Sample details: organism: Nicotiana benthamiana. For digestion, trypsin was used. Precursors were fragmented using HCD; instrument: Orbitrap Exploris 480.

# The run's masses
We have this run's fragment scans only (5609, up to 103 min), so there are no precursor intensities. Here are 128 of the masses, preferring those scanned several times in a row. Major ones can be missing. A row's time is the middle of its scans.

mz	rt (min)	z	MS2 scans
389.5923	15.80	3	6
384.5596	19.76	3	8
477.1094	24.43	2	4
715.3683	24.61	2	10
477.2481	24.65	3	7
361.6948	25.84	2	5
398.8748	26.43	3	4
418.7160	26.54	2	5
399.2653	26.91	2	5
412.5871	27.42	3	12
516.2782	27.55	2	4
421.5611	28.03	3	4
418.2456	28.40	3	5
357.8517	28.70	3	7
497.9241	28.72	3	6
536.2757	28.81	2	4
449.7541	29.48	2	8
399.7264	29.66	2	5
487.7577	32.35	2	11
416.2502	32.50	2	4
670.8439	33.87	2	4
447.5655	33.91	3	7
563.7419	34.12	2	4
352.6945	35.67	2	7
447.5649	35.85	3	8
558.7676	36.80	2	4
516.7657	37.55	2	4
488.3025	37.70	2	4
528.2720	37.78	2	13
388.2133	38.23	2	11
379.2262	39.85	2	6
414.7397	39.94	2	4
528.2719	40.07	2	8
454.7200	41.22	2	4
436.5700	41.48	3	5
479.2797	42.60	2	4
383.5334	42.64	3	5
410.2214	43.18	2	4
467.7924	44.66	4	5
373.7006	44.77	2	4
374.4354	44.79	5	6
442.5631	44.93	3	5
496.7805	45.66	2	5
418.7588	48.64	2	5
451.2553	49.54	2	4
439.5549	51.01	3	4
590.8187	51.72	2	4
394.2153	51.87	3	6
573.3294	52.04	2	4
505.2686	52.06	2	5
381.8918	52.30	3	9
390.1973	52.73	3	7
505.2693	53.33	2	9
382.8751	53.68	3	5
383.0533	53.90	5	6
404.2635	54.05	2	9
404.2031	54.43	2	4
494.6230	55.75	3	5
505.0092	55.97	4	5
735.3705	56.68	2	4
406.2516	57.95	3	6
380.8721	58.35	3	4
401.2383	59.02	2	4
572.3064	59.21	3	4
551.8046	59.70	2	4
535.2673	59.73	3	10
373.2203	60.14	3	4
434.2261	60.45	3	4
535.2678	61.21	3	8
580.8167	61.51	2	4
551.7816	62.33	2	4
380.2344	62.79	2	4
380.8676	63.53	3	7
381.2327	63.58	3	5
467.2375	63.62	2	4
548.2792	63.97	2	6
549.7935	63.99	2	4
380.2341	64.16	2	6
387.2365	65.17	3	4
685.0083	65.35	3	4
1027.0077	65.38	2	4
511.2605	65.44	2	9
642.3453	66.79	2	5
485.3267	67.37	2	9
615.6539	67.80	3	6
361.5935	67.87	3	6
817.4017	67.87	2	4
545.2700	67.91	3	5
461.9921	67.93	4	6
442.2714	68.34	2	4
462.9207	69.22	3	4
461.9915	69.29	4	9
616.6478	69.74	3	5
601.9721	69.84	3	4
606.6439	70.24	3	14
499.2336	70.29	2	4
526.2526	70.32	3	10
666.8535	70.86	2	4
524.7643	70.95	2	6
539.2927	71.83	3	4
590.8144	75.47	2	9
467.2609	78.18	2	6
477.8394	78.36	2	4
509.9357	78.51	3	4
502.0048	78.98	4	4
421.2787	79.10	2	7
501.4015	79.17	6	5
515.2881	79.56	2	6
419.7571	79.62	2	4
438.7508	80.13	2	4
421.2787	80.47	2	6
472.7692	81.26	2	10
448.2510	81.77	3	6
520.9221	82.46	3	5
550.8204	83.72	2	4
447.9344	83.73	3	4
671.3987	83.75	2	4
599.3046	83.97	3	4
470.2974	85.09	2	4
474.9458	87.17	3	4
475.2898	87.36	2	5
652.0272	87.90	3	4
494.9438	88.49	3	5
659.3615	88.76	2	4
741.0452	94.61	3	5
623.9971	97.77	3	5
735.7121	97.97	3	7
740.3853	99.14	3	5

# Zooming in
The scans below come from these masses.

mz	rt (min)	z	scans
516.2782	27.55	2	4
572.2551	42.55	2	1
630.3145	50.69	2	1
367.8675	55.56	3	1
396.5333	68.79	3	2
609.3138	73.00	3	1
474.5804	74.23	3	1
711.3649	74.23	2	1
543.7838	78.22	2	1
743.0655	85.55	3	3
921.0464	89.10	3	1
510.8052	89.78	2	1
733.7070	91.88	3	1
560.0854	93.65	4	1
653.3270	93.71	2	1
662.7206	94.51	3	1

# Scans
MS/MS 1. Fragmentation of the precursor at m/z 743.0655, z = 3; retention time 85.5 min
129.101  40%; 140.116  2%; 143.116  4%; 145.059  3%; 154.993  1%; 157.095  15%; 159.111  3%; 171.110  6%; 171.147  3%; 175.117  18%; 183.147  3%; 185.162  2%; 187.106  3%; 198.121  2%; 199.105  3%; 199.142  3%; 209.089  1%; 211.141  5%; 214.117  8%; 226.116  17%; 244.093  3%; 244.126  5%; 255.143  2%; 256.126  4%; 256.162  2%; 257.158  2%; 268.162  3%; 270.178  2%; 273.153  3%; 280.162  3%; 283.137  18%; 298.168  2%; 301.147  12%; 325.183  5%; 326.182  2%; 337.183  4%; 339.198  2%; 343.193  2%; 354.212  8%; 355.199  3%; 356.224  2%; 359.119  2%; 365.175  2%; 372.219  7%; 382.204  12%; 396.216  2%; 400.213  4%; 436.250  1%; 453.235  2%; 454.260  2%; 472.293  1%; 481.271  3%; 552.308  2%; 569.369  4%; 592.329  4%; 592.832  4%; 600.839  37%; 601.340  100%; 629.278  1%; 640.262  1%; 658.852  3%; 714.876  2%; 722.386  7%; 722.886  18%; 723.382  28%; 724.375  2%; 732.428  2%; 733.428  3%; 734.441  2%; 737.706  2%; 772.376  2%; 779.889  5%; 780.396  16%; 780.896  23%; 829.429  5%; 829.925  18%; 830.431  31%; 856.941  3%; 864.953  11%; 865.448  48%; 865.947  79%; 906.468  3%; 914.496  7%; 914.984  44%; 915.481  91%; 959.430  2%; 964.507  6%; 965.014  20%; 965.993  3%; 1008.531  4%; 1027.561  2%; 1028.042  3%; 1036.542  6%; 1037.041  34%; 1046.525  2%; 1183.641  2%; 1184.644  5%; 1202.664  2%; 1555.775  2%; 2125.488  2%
Matches:
* GVGSVVAVDQDPNTRYPVVVR - 99%
Peak annotations: 175.117 y1+, 569.369 y5+, 732.428 y6+, 600.839 y10++, 722.386 y12++, 779.889 y13++, 829.429 y14++, 864.953 y15++, 914.496 y16++, 157.095 b2+, 214.117 b3+, 301.147 b4+, 400.213 b5+, 257.158 y2-NH3+, 356.224 y3-NH3+, 436.250 y7-NH3++, 1183.641 y10-NH3+, 592.329 y10-NH3++, 283.137 b4-H2O+, 382.204 b5-H2O+, 481.271 b6-H2O+, 552.308 b7-H2O+, 129.101 a2+, 273.153 a4+, 372.219 a5+, 226.116 internal VGS-H2O, 244.126 internal VGS, 270.178 internal VVA, 343.193 internal VGSV, 592.832 y10-NH3++ isotope

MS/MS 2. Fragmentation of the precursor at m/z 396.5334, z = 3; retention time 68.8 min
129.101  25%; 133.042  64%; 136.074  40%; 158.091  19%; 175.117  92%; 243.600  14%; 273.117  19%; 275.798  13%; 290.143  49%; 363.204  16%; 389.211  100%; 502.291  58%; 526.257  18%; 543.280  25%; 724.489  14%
Matches:
* KFSYC(+57.02)LVDR - 99%
Peak annotations: 175.117 y1+, 290.143 y2+, 389.211 y3+, 502.291 y4+, 275.798 y6+++, 363.204 b3+, 526.257 b4+, 158.091 y1-NH3+, 273.117 y2-NH3+, 133.042 Imm-C(cam), 136.074 Imm-Y

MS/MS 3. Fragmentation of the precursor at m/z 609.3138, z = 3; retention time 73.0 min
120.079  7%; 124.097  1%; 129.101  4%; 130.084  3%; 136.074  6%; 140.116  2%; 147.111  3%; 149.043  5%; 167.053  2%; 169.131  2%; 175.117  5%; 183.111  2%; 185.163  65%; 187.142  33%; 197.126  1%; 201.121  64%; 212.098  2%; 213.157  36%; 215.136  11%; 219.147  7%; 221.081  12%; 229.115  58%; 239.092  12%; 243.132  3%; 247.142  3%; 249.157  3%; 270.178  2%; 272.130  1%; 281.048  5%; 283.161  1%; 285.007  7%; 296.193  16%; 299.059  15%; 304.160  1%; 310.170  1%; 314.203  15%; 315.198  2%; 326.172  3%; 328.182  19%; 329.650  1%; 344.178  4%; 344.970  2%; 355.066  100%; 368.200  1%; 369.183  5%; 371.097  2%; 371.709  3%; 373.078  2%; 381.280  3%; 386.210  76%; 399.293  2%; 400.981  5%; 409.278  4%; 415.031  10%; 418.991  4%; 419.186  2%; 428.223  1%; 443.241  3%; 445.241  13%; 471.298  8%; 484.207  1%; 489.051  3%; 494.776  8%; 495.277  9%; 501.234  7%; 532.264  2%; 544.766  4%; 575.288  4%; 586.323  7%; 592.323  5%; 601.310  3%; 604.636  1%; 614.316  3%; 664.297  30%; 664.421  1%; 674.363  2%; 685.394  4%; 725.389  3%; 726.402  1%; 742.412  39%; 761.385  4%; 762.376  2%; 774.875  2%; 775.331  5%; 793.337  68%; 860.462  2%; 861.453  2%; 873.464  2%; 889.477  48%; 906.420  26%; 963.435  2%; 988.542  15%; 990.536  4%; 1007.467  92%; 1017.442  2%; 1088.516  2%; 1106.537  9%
Matches:
* DIYGRIVTIEYDPNR via the M+2 peak - 99%
Peak annotations: 175.117 y1+, 386.210 y3+, 501.234 y4+, 664.297 y5+, 793.337 y6+, 906.420 y7+, 1007.467 y8+, 1106.537 y9+, 229.115 b2+, 272.130 y2-NH3+, 368.200 y3-H2O+, 369.183 y3-NH3+, 484.207 y4-NH3+, 775.331 y6-H2O+, 1088.516 y9-H2O+, 544.766 y9-H2O++, 601.310 y10-H2O++, 201.121 a2+, 185.163 internal IV-CO, 187.142 internal TI-CO, 197.126 internal TI-H2O, 213.157 internal IV, 215.136 internal TI, 243.132 internal IE, 296.193 internal IVT-H2O, 314.203 internal IVT, 344.178 internal TIE, 443.241 internal VTIE, 136.074 Imm-Y

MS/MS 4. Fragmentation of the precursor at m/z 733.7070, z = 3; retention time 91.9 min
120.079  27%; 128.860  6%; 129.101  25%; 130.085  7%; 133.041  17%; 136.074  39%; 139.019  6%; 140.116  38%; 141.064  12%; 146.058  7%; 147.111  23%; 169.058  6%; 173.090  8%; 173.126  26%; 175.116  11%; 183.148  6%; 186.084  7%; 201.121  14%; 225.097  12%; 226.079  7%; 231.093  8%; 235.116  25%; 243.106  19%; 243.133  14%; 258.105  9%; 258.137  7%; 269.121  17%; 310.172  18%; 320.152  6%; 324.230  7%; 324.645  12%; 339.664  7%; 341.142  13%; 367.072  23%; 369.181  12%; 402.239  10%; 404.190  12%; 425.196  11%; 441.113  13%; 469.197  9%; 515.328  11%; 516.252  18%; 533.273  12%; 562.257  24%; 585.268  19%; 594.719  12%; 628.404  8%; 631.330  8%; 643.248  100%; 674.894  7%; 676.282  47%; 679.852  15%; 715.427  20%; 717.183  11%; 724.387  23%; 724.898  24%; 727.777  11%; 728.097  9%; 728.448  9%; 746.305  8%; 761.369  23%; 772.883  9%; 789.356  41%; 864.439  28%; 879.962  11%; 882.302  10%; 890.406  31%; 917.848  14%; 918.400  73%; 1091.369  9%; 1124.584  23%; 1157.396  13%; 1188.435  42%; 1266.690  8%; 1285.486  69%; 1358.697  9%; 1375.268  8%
Matches:
* ANGAELVADPHFLPATAVDYK - 99%
Peak annotations: 147.111 y1+, 310.172 y2+, 425.196 y3+, 864.439 y8+, 1124.584 y10+, 631.330 y11++, 1358.697 y12+, 679.852 y12++, 772.883 y14++, 186.084 b2+, 243.106 b3+, 129.101 y1-H2O+, 130.085 y1-NH3+, 169.058 b2-NH3+, 225.097 b3-H2O+, 226.079 b3-NH3+, 120.079 Imm-F, 136.074 Imm-Y

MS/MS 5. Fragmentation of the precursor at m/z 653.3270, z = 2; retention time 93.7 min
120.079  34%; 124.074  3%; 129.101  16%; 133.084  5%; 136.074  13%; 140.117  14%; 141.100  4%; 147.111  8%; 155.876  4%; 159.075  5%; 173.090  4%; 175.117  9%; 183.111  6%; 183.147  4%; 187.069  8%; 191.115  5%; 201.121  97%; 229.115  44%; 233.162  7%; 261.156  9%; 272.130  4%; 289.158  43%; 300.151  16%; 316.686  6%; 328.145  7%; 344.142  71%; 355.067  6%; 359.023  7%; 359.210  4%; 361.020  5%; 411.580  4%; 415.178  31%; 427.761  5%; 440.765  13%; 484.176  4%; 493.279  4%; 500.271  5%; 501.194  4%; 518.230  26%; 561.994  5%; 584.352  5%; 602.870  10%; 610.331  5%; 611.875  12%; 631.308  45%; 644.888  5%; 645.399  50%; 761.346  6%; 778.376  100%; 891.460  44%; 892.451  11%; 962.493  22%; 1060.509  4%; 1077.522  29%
Matches:
* DLDALFLNDNR - 99%
Peak annotations: 175.117 y1+, 289.158 y2+, 518.230 y4+, 631.308 y5+, 778.376 y6+, 891.460 y7+, 962.493 y8+, 1077.522 y9+, 229.115 b2+, 344.142 b3+, 415.178 b4+, 272.130 y2-NH3+, 761.346 y6-NH3+, 201.121 a2+, 159.075 internal DA-CO, 187.069 internal DA, 233.162 internal LF-CO, 261.156 internal LF, 300.151 internal LDA, 120.079 Imm-F

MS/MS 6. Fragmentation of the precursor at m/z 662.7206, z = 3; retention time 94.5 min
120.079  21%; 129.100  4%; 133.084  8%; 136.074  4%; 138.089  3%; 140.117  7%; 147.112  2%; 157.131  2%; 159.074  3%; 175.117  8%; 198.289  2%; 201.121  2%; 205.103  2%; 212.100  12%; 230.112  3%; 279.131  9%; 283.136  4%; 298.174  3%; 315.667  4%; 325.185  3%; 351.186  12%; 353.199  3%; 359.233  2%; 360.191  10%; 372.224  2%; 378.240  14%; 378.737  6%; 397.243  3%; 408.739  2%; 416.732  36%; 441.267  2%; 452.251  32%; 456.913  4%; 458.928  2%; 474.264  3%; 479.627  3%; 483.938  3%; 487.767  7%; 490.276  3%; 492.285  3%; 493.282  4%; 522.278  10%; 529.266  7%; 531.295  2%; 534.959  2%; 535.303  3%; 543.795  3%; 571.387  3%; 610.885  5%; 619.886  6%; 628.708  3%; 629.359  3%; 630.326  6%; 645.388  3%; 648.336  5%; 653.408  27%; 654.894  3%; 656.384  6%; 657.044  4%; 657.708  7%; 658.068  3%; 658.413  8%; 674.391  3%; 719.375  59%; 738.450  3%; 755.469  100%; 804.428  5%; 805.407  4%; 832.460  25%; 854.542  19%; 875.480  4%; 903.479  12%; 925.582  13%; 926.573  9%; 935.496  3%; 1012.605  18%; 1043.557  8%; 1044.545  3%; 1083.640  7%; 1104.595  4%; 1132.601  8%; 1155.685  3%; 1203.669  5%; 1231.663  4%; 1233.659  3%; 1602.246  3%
Matches:
* RYAVASAIAASAVPSLVLAR - 99%
Peak annotations: 175.117 y1+, 359.233 y3+, 571.387 y5+, 658.413 y6+, 755.469 y7+, 378.240 y7++, 854.542 y8+, 925.582 y9+, 1012.605 y10+, 1083.640 y11+, 490.276 b4+, 648.336 b6+, 719.375 b7+, 360.191 b7++, 832.460 b8+, 416.732 b8++, 452.251 b9++, 487.767 b10++, 1132.601 b12+, 1231.663 b13+, 738.450 y7-NH3+, 630.326 b6-H2O+, 315.667 b6-H2O++, 351.186 b7-H2O++, 1043.557 b11-H2O+, 1044.545 b11-NH3+, 522.278 b11-H2O++, 1203.669 a13+, 657.044 prec-NH3+++, 159.074 internal AS, 201.121 internal SL, 212.100 internal ASA-H2O, 230.112 internal ASA, 298.174 internal PSL, 397.243 internal VPSL, 136.074 Imm-Y

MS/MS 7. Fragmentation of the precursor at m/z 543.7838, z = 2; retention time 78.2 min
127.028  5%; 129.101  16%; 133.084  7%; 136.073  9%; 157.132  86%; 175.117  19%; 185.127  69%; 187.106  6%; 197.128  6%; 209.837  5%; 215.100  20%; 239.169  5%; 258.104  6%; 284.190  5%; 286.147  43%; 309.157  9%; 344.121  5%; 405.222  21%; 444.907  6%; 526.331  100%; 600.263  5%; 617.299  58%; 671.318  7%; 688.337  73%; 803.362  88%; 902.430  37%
Matches:
* ALVDAPDMVR - 99%
Peak annotations: 175.117 y1+, 405.222 y3+, 617.299 y5+, 309.157 y5++, 688.337 y6+, 803.362 y7+, 902.430 y8+, 185.127 b2+, 284.190 b3+, 671.318 y6-NH3+, 157.132 a2+, 187.106 internal VD-CO, 215.100 internal VD, 344.121 internal PDM

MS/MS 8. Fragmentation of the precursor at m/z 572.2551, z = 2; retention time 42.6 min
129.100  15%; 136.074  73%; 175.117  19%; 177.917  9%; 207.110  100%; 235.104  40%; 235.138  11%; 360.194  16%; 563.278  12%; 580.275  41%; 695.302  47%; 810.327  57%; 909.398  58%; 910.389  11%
Matches:
* AYVDDGYGQR - 99%
Peak annotations: 175.117 y1+, 360.194 y3+, 580.275 y5+, 695.302 y6+, 810.327 y7+, 909.398 y8+, 235.104 b2+, 207.110 a2+, 136.074 Imm-Y

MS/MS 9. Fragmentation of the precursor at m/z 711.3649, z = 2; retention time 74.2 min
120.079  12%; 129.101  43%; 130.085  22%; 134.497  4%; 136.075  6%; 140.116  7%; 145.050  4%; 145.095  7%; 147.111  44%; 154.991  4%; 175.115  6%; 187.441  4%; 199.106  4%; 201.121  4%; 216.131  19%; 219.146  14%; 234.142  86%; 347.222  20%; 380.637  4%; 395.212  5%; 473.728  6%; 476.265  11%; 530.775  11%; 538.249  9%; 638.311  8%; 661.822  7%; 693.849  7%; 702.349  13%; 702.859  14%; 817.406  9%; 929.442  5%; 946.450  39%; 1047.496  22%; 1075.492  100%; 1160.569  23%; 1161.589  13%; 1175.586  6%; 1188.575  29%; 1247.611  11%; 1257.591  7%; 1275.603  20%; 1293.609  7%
Matches:
* VFDREGLEELSK - 99%
Peak annotations: 147.111 y1+, 234.142 y2+, 347.222 y3+, 476.265 y4+, 530.775 y9++, 1175.586 y10+, 661.822 y11++, 817.406 b7+, 946.450 b8+, 473.728 b8++, 1075.492 b9+, 538.249 b9++, 1188.575 b10+, 1275.603 b11+, 638.311 b11++, 129.101 y1-H2O+, 130.085 y1-NH3+, 216.131 y2-H2O+, 1257.591 b11-H2O+, 219.146 a2+, 1047.496 a9+, 1247.611 a11+, 702.349 prec-H2O++, 201.121 internal LS, 120.079 Imm-F

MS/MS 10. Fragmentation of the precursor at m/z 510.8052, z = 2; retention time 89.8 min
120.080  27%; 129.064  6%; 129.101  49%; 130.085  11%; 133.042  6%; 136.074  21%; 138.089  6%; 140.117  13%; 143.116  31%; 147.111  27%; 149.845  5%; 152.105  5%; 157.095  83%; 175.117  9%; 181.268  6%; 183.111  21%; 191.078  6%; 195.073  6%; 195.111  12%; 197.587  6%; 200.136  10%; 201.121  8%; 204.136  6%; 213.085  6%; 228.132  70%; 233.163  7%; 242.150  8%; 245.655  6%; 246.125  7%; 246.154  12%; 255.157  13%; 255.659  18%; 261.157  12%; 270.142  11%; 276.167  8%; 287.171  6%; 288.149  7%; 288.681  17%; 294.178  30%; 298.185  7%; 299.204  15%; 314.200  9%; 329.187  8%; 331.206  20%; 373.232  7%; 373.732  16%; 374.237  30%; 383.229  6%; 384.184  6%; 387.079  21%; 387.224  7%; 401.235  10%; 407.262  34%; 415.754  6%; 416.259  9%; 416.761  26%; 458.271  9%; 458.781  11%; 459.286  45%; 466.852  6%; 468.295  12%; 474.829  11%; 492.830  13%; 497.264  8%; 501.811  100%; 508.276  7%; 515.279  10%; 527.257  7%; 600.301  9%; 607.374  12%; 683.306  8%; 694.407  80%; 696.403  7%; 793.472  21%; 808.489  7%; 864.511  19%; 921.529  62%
Matches:
* VGAVSSILFK - 90%
Peak annotations: 147.111 y1+, 294.178 y2+, 407.262 y3+, 607.374 y5+, 694.407 y6+, 793.472 y7+, 864.511 y8+, 921.529 y9+, 157.095 b2+, 228.132 b3+, 130.085 y1-NH3+, 276.167 y2-H2O+, 129.101 a2+, 200.136 a3+, 129.064 internal GA, 183.111 internal SI-H2O, 201.121 internal SI, 233.163 internal LF-CO, 261.157 internal LF, 374.237 internal ILF, 401.235 internal SSIL, 120.080 Imm-F

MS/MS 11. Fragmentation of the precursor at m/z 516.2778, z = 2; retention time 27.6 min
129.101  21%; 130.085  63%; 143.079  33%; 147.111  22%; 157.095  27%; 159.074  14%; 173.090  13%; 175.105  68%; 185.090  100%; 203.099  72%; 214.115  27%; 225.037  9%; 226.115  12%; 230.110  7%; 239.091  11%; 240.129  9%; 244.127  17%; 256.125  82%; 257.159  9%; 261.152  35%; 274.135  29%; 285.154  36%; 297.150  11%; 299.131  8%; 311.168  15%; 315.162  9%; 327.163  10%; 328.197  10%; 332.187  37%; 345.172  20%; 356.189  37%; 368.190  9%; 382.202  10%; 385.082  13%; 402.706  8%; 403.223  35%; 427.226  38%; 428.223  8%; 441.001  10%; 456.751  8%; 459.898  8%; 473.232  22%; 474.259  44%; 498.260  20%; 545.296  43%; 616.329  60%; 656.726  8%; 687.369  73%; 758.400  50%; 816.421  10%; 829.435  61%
Matches:
* TTAAAAAAAANK - 99%
Peak annotations: 147.111 y1+, 261.152 y2+, 332.187 y3+, 403.223 y4+, 474.259 y5+, 545.296 y6+, 616.329 y7+, 687.369 y8+, 758.400 y9+, 829.435 y10+, 203.099 b2+, 274.135 b3+, 345.172 b4+, 129.101 y1-H2O+, 130.085 y1-NH3+, 244.127 y2-NH3+, 315.162 y3-NH3+, 185.090 b2-H2O+, 256.125 b3-H2O+, 327.163 b4-H2O+, 175.105 a2+, 143.079 internal AA, 173.090 internal TA, 214.115 internal AAA

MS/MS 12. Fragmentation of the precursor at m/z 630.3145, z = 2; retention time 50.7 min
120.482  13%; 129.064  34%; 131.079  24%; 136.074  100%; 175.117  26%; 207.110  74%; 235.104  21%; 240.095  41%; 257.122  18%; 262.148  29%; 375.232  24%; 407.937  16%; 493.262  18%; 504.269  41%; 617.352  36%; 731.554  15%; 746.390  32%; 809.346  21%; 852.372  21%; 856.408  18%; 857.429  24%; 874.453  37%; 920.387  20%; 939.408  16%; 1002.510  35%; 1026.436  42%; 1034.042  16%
Matches:
* EQQQEIELSR - 99%
Peak annotations: 175.117 y1+, 262.148 y2+, 375.232 y3+, 504.269 y4+, 617.352 y5+, 746.390 y6+, 874.453 y7+, 1002.510 y8+, 857.429 y7-NH3+, 240.095 b2-H2O+

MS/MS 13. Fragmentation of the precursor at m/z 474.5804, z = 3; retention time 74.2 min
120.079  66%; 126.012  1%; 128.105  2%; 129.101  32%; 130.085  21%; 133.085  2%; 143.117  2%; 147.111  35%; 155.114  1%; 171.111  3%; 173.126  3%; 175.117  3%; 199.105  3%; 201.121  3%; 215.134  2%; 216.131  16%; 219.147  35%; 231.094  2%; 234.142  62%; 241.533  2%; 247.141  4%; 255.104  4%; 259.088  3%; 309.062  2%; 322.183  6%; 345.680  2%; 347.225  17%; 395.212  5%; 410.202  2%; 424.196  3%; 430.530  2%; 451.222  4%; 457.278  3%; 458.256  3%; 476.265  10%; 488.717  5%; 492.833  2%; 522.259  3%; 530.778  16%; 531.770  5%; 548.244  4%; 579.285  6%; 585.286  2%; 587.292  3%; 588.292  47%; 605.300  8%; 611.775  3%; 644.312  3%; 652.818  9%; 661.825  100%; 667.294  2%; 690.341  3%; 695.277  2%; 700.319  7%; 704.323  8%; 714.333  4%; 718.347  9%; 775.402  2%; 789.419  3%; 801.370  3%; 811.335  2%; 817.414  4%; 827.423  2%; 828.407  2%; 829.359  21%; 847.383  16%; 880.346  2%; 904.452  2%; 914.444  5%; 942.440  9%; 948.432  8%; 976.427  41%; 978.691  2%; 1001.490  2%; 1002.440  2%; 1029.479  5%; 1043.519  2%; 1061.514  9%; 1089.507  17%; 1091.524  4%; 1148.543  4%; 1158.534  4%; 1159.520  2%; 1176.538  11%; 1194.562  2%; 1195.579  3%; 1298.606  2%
The same neutral mass as scan 9, at another charge and at about the same time. Shared peaks include that scan's b7+, y1+, y2+, y3+, y4+, y9++ and y11++.
Matches:
* VFDREGLEELSK - 99%
Peak annotations: 147.111 y1+, 234.142 y2+, 347.225 y3+, 476.265 y4+, 904.452 y8+, 530.778 y9++, 588.292 y10++, 661.825 y11++, 247.141 b2+, 704.323 b6+, 817.414 b7+, 129.101 y1-H2O+, 130.085 y1-NH3+, 216.131 y2-H2O+, 458.256 y4-H2O+, 587.292 y5-H2O+, 1043.519 y9-NH3+, 579.285 y10-H2O++, 652.818 y11-H2O++, 219.147 a2+, 789.419 a7+, 143.117 internal GL-CO, 171.111 internal GL, 173.126 internal LS-CO, 201.121 internal LS, 231.094 internal EE-CO, 259.088 internal EE, 120.079 Imm-F

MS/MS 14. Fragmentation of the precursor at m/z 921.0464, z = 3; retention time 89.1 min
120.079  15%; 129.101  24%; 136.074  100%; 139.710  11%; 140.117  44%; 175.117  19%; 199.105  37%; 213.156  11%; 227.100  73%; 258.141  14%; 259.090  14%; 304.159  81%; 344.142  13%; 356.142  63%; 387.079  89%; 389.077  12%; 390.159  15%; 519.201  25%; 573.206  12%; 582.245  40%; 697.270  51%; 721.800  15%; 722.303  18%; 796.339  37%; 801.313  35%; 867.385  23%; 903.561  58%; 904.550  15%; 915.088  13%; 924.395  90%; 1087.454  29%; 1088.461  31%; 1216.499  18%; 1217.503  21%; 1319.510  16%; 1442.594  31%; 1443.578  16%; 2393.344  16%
Matches:
* LDLDDNDPEYEPEEYGAVDYDER - 99%
Peak annotations: 175.117 y1+, 304.159 y2+, 582.245 y4+, 697.270 y5+, 796.339 y6+, 924.395 y8+, 1087.454 y9+, 1216.499 y10+, 1442.594 y12+, 721.800 y12++, 801.313 b7+, 1319.510 b11+, 390.159 y6-NH3++, 199.105 internal PE-CO, 227.100 internal PE, 259.090 internal EE, 344.142 internal DLD, 356.142 internal EPE, 519.201 internal PEYE, 136.074 Imm-Y, 722.303 y12++ isotope, 1088.461 y9+ isotope, 1217.503 y10+ isotope

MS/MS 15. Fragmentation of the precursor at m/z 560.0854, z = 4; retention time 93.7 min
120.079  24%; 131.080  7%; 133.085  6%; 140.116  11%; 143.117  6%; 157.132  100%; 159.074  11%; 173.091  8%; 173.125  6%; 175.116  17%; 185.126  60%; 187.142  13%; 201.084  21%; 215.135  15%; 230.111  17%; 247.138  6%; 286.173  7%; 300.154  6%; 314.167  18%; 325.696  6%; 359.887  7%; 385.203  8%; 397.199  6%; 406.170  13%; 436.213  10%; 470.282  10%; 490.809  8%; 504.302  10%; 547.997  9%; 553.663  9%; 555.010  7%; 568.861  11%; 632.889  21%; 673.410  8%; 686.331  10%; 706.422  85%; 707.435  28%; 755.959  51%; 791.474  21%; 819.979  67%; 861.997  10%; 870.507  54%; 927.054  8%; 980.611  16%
Matches:
* ALEALTGAVFQRPPLISAVKR - 99%
Peak annotations: 175.116 y1+, 980.611 y9+, 490.809 y9++, 568.861 y10++, 632.889 y11++, 706.422 y12++, 755.959 y13++, 504.302 y13+++, 791.474 y14++, 819.979 y15++, 870.507 y16++, 927.054 y17++, 185.126 b2+, 314.167 b3+, 385.203 b4+, 861.997 y16-NH3++, 157.132 a2+, 286.173 a3+, 131.080 internal TG-CO, 159.074 internal TG, 173.091 internal EA-CO, 187.142 internal LT-CO, 201.084 internal EA, 215.135 internal LT, 230.111 internal TGA, 120.079 Imm-F

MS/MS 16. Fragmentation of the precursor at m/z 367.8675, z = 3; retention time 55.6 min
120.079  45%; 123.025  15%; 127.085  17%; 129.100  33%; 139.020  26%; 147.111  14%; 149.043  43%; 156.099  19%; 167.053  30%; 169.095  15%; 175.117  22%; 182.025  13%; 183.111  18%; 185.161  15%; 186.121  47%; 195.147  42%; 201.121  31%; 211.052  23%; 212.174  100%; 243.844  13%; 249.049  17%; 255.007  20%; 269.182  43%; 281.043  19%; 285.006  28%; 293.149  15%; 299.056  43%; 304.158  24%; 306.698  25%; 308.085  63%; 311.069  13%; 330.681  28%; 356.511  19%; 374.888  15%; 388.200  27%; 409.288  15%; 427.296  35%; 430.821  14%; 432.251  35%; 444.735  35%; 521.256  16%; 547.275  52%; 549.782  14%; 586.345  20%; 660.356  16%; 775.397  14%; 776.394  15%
Matches:
* NVLDIDKER - 99%
Peak annotations: 175.117 y1+, 304.158 y2+, 432.251 y3+, 547.275 y4+, 660.356 y5+, 330.681 y5++, 775.397 y6+, 388.200 y6++, 444.735 y7++, 186.121 a2+

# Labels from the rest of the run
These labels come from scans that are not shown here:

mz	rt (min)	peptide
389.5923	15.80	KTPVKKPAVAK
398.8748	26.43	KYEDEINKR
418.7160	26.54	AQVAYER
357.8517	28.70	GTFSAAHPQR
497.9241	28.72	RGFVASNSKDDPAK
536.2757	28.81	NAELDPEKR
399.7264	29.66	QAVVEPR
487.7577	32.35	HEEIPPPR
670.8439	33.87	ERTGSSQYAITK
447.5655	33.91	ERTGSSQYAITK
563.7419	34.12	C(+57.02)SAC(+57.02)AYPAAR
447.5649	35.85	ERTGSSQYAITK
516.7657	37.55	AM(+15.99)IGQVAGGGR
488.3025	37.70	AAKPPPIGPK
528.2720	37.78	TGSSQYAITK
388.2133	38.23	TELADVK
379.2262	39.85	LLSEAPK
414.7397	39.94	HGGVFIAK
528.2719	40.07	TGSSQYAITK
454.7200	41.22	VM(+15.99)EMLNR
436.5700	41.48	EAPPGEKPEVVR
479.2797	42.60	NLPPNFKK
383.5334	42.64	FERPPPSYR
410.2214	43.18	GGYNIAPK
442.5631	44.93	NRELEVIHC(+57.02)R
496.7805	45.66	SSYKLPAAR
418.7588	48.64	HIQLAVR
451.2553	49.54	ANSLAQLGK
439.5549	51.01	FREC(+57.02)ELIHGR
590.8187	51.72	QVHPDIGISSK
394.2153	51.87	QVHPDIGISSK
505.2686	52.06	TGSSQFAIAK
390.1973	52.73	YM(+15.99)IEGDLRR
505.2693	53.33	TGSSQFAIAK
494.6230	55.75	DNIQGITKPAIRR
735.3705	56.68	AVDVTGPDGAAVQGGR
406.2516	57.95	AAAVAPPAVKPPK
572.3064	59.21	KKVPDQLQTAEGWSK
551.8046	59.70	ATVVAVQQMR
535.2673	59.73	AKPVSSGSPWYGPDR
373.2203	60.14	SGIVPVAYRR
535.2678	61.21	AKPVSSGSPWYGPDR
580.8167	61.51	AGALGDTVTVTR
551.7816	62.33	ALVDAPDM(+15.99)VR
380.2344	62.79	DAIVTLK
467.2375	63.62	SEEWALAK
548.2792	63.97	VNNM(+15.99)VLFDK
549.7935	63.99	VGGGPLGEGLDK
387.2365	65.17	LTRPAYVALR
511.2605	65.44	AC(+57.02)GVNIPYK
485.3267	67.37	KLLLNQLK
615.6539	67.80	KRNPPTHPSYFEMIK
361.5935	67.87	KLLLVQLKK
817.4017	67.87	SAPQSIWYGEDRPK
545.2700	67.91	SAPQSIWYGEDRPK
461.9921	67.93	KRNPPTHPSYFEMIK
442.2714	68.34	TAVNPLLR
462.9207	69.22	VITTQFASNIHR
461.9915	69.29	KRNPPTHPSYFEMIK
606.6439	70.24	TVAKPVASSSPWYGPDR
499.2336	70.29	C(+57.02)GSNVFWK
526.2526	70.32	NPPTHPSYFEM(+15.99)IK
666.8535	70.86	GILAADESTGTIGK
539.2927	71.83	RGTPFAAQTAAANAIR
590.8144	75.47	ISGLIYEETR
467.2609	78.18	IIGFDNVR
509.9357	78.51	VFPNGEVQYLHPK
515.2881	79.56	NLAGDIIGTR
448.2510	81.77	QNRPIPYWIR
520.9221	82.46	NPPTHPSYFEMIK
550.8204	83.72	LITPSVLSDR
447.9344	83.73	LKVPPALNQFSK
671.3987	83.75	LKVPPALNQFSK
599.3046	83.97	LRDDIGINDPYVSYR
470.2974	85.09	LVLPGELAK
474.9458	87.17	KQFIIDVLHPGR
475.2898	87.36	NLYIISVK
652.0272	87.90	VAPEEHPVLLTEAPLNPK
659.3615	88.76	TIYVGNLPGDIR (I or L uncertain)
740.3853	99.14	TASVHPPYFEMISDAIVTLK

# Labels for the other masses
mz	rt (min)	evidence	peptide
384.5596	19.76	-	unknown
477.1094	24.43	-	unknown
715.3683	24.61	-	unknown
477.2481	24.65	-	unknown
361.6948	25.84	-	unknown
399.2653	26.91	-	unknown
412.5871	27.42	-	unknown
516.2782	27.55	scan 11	TTAAAAAAAANK
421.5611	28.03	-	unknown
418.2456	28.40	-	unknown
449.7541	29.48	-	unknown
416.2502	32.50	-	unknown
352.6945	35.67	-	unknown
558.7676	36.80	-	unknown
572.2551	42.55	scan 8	AYVDDGYGQR
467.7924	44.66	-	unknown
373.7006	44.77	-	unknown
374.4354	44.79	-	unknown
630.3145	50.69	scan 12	EQQQEIELSR
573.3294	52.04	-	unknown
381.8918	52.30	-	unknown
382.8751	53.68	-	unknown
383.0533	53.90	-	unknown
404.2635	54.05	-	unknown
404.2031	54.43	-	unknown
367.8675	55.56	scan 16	NVLDIDKER
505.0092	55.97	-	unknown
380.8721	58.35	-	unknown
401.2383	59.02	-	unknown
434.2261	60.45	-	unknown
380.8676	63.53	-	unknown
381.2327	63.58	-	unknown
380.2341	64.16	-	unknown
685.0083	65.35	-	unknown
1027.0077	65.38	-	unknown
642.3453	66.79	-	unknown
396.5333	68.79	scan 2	KFSYC(+57.02)LVDR
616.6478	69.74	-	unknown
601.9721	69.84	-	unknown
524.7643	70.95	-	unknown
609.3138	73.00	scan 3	DIYGRIVTIEYDPNR via the M+2 peak
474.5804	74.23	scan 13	VFDREGLEELSK
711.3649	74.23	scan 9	VFDREGLEELSK
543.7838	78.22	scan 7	ALVDAPDMVR
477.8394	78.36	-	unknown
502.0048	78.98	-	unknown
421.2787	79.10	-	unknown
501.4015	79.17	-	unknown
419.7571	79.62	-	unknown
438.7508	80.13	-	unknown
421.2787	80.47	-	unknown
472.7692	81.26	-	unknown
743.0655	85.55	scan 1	GVGSVVAVDQDPNTRYPVVVR
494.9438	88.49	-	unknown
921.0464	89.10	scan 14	LDLDDNDPEYEPEEYGAVDYDER
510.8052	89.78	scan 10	VGAVSSILFK
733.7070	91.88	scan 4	ANGAELVADPHFLPATAVDYK
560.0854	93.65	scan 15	ALEALTGAVFQRPPLISAVKR
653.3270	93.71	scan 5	DLDALFLNDNR
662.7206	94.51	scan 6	RYAVASAIAASAVPSLVLAR
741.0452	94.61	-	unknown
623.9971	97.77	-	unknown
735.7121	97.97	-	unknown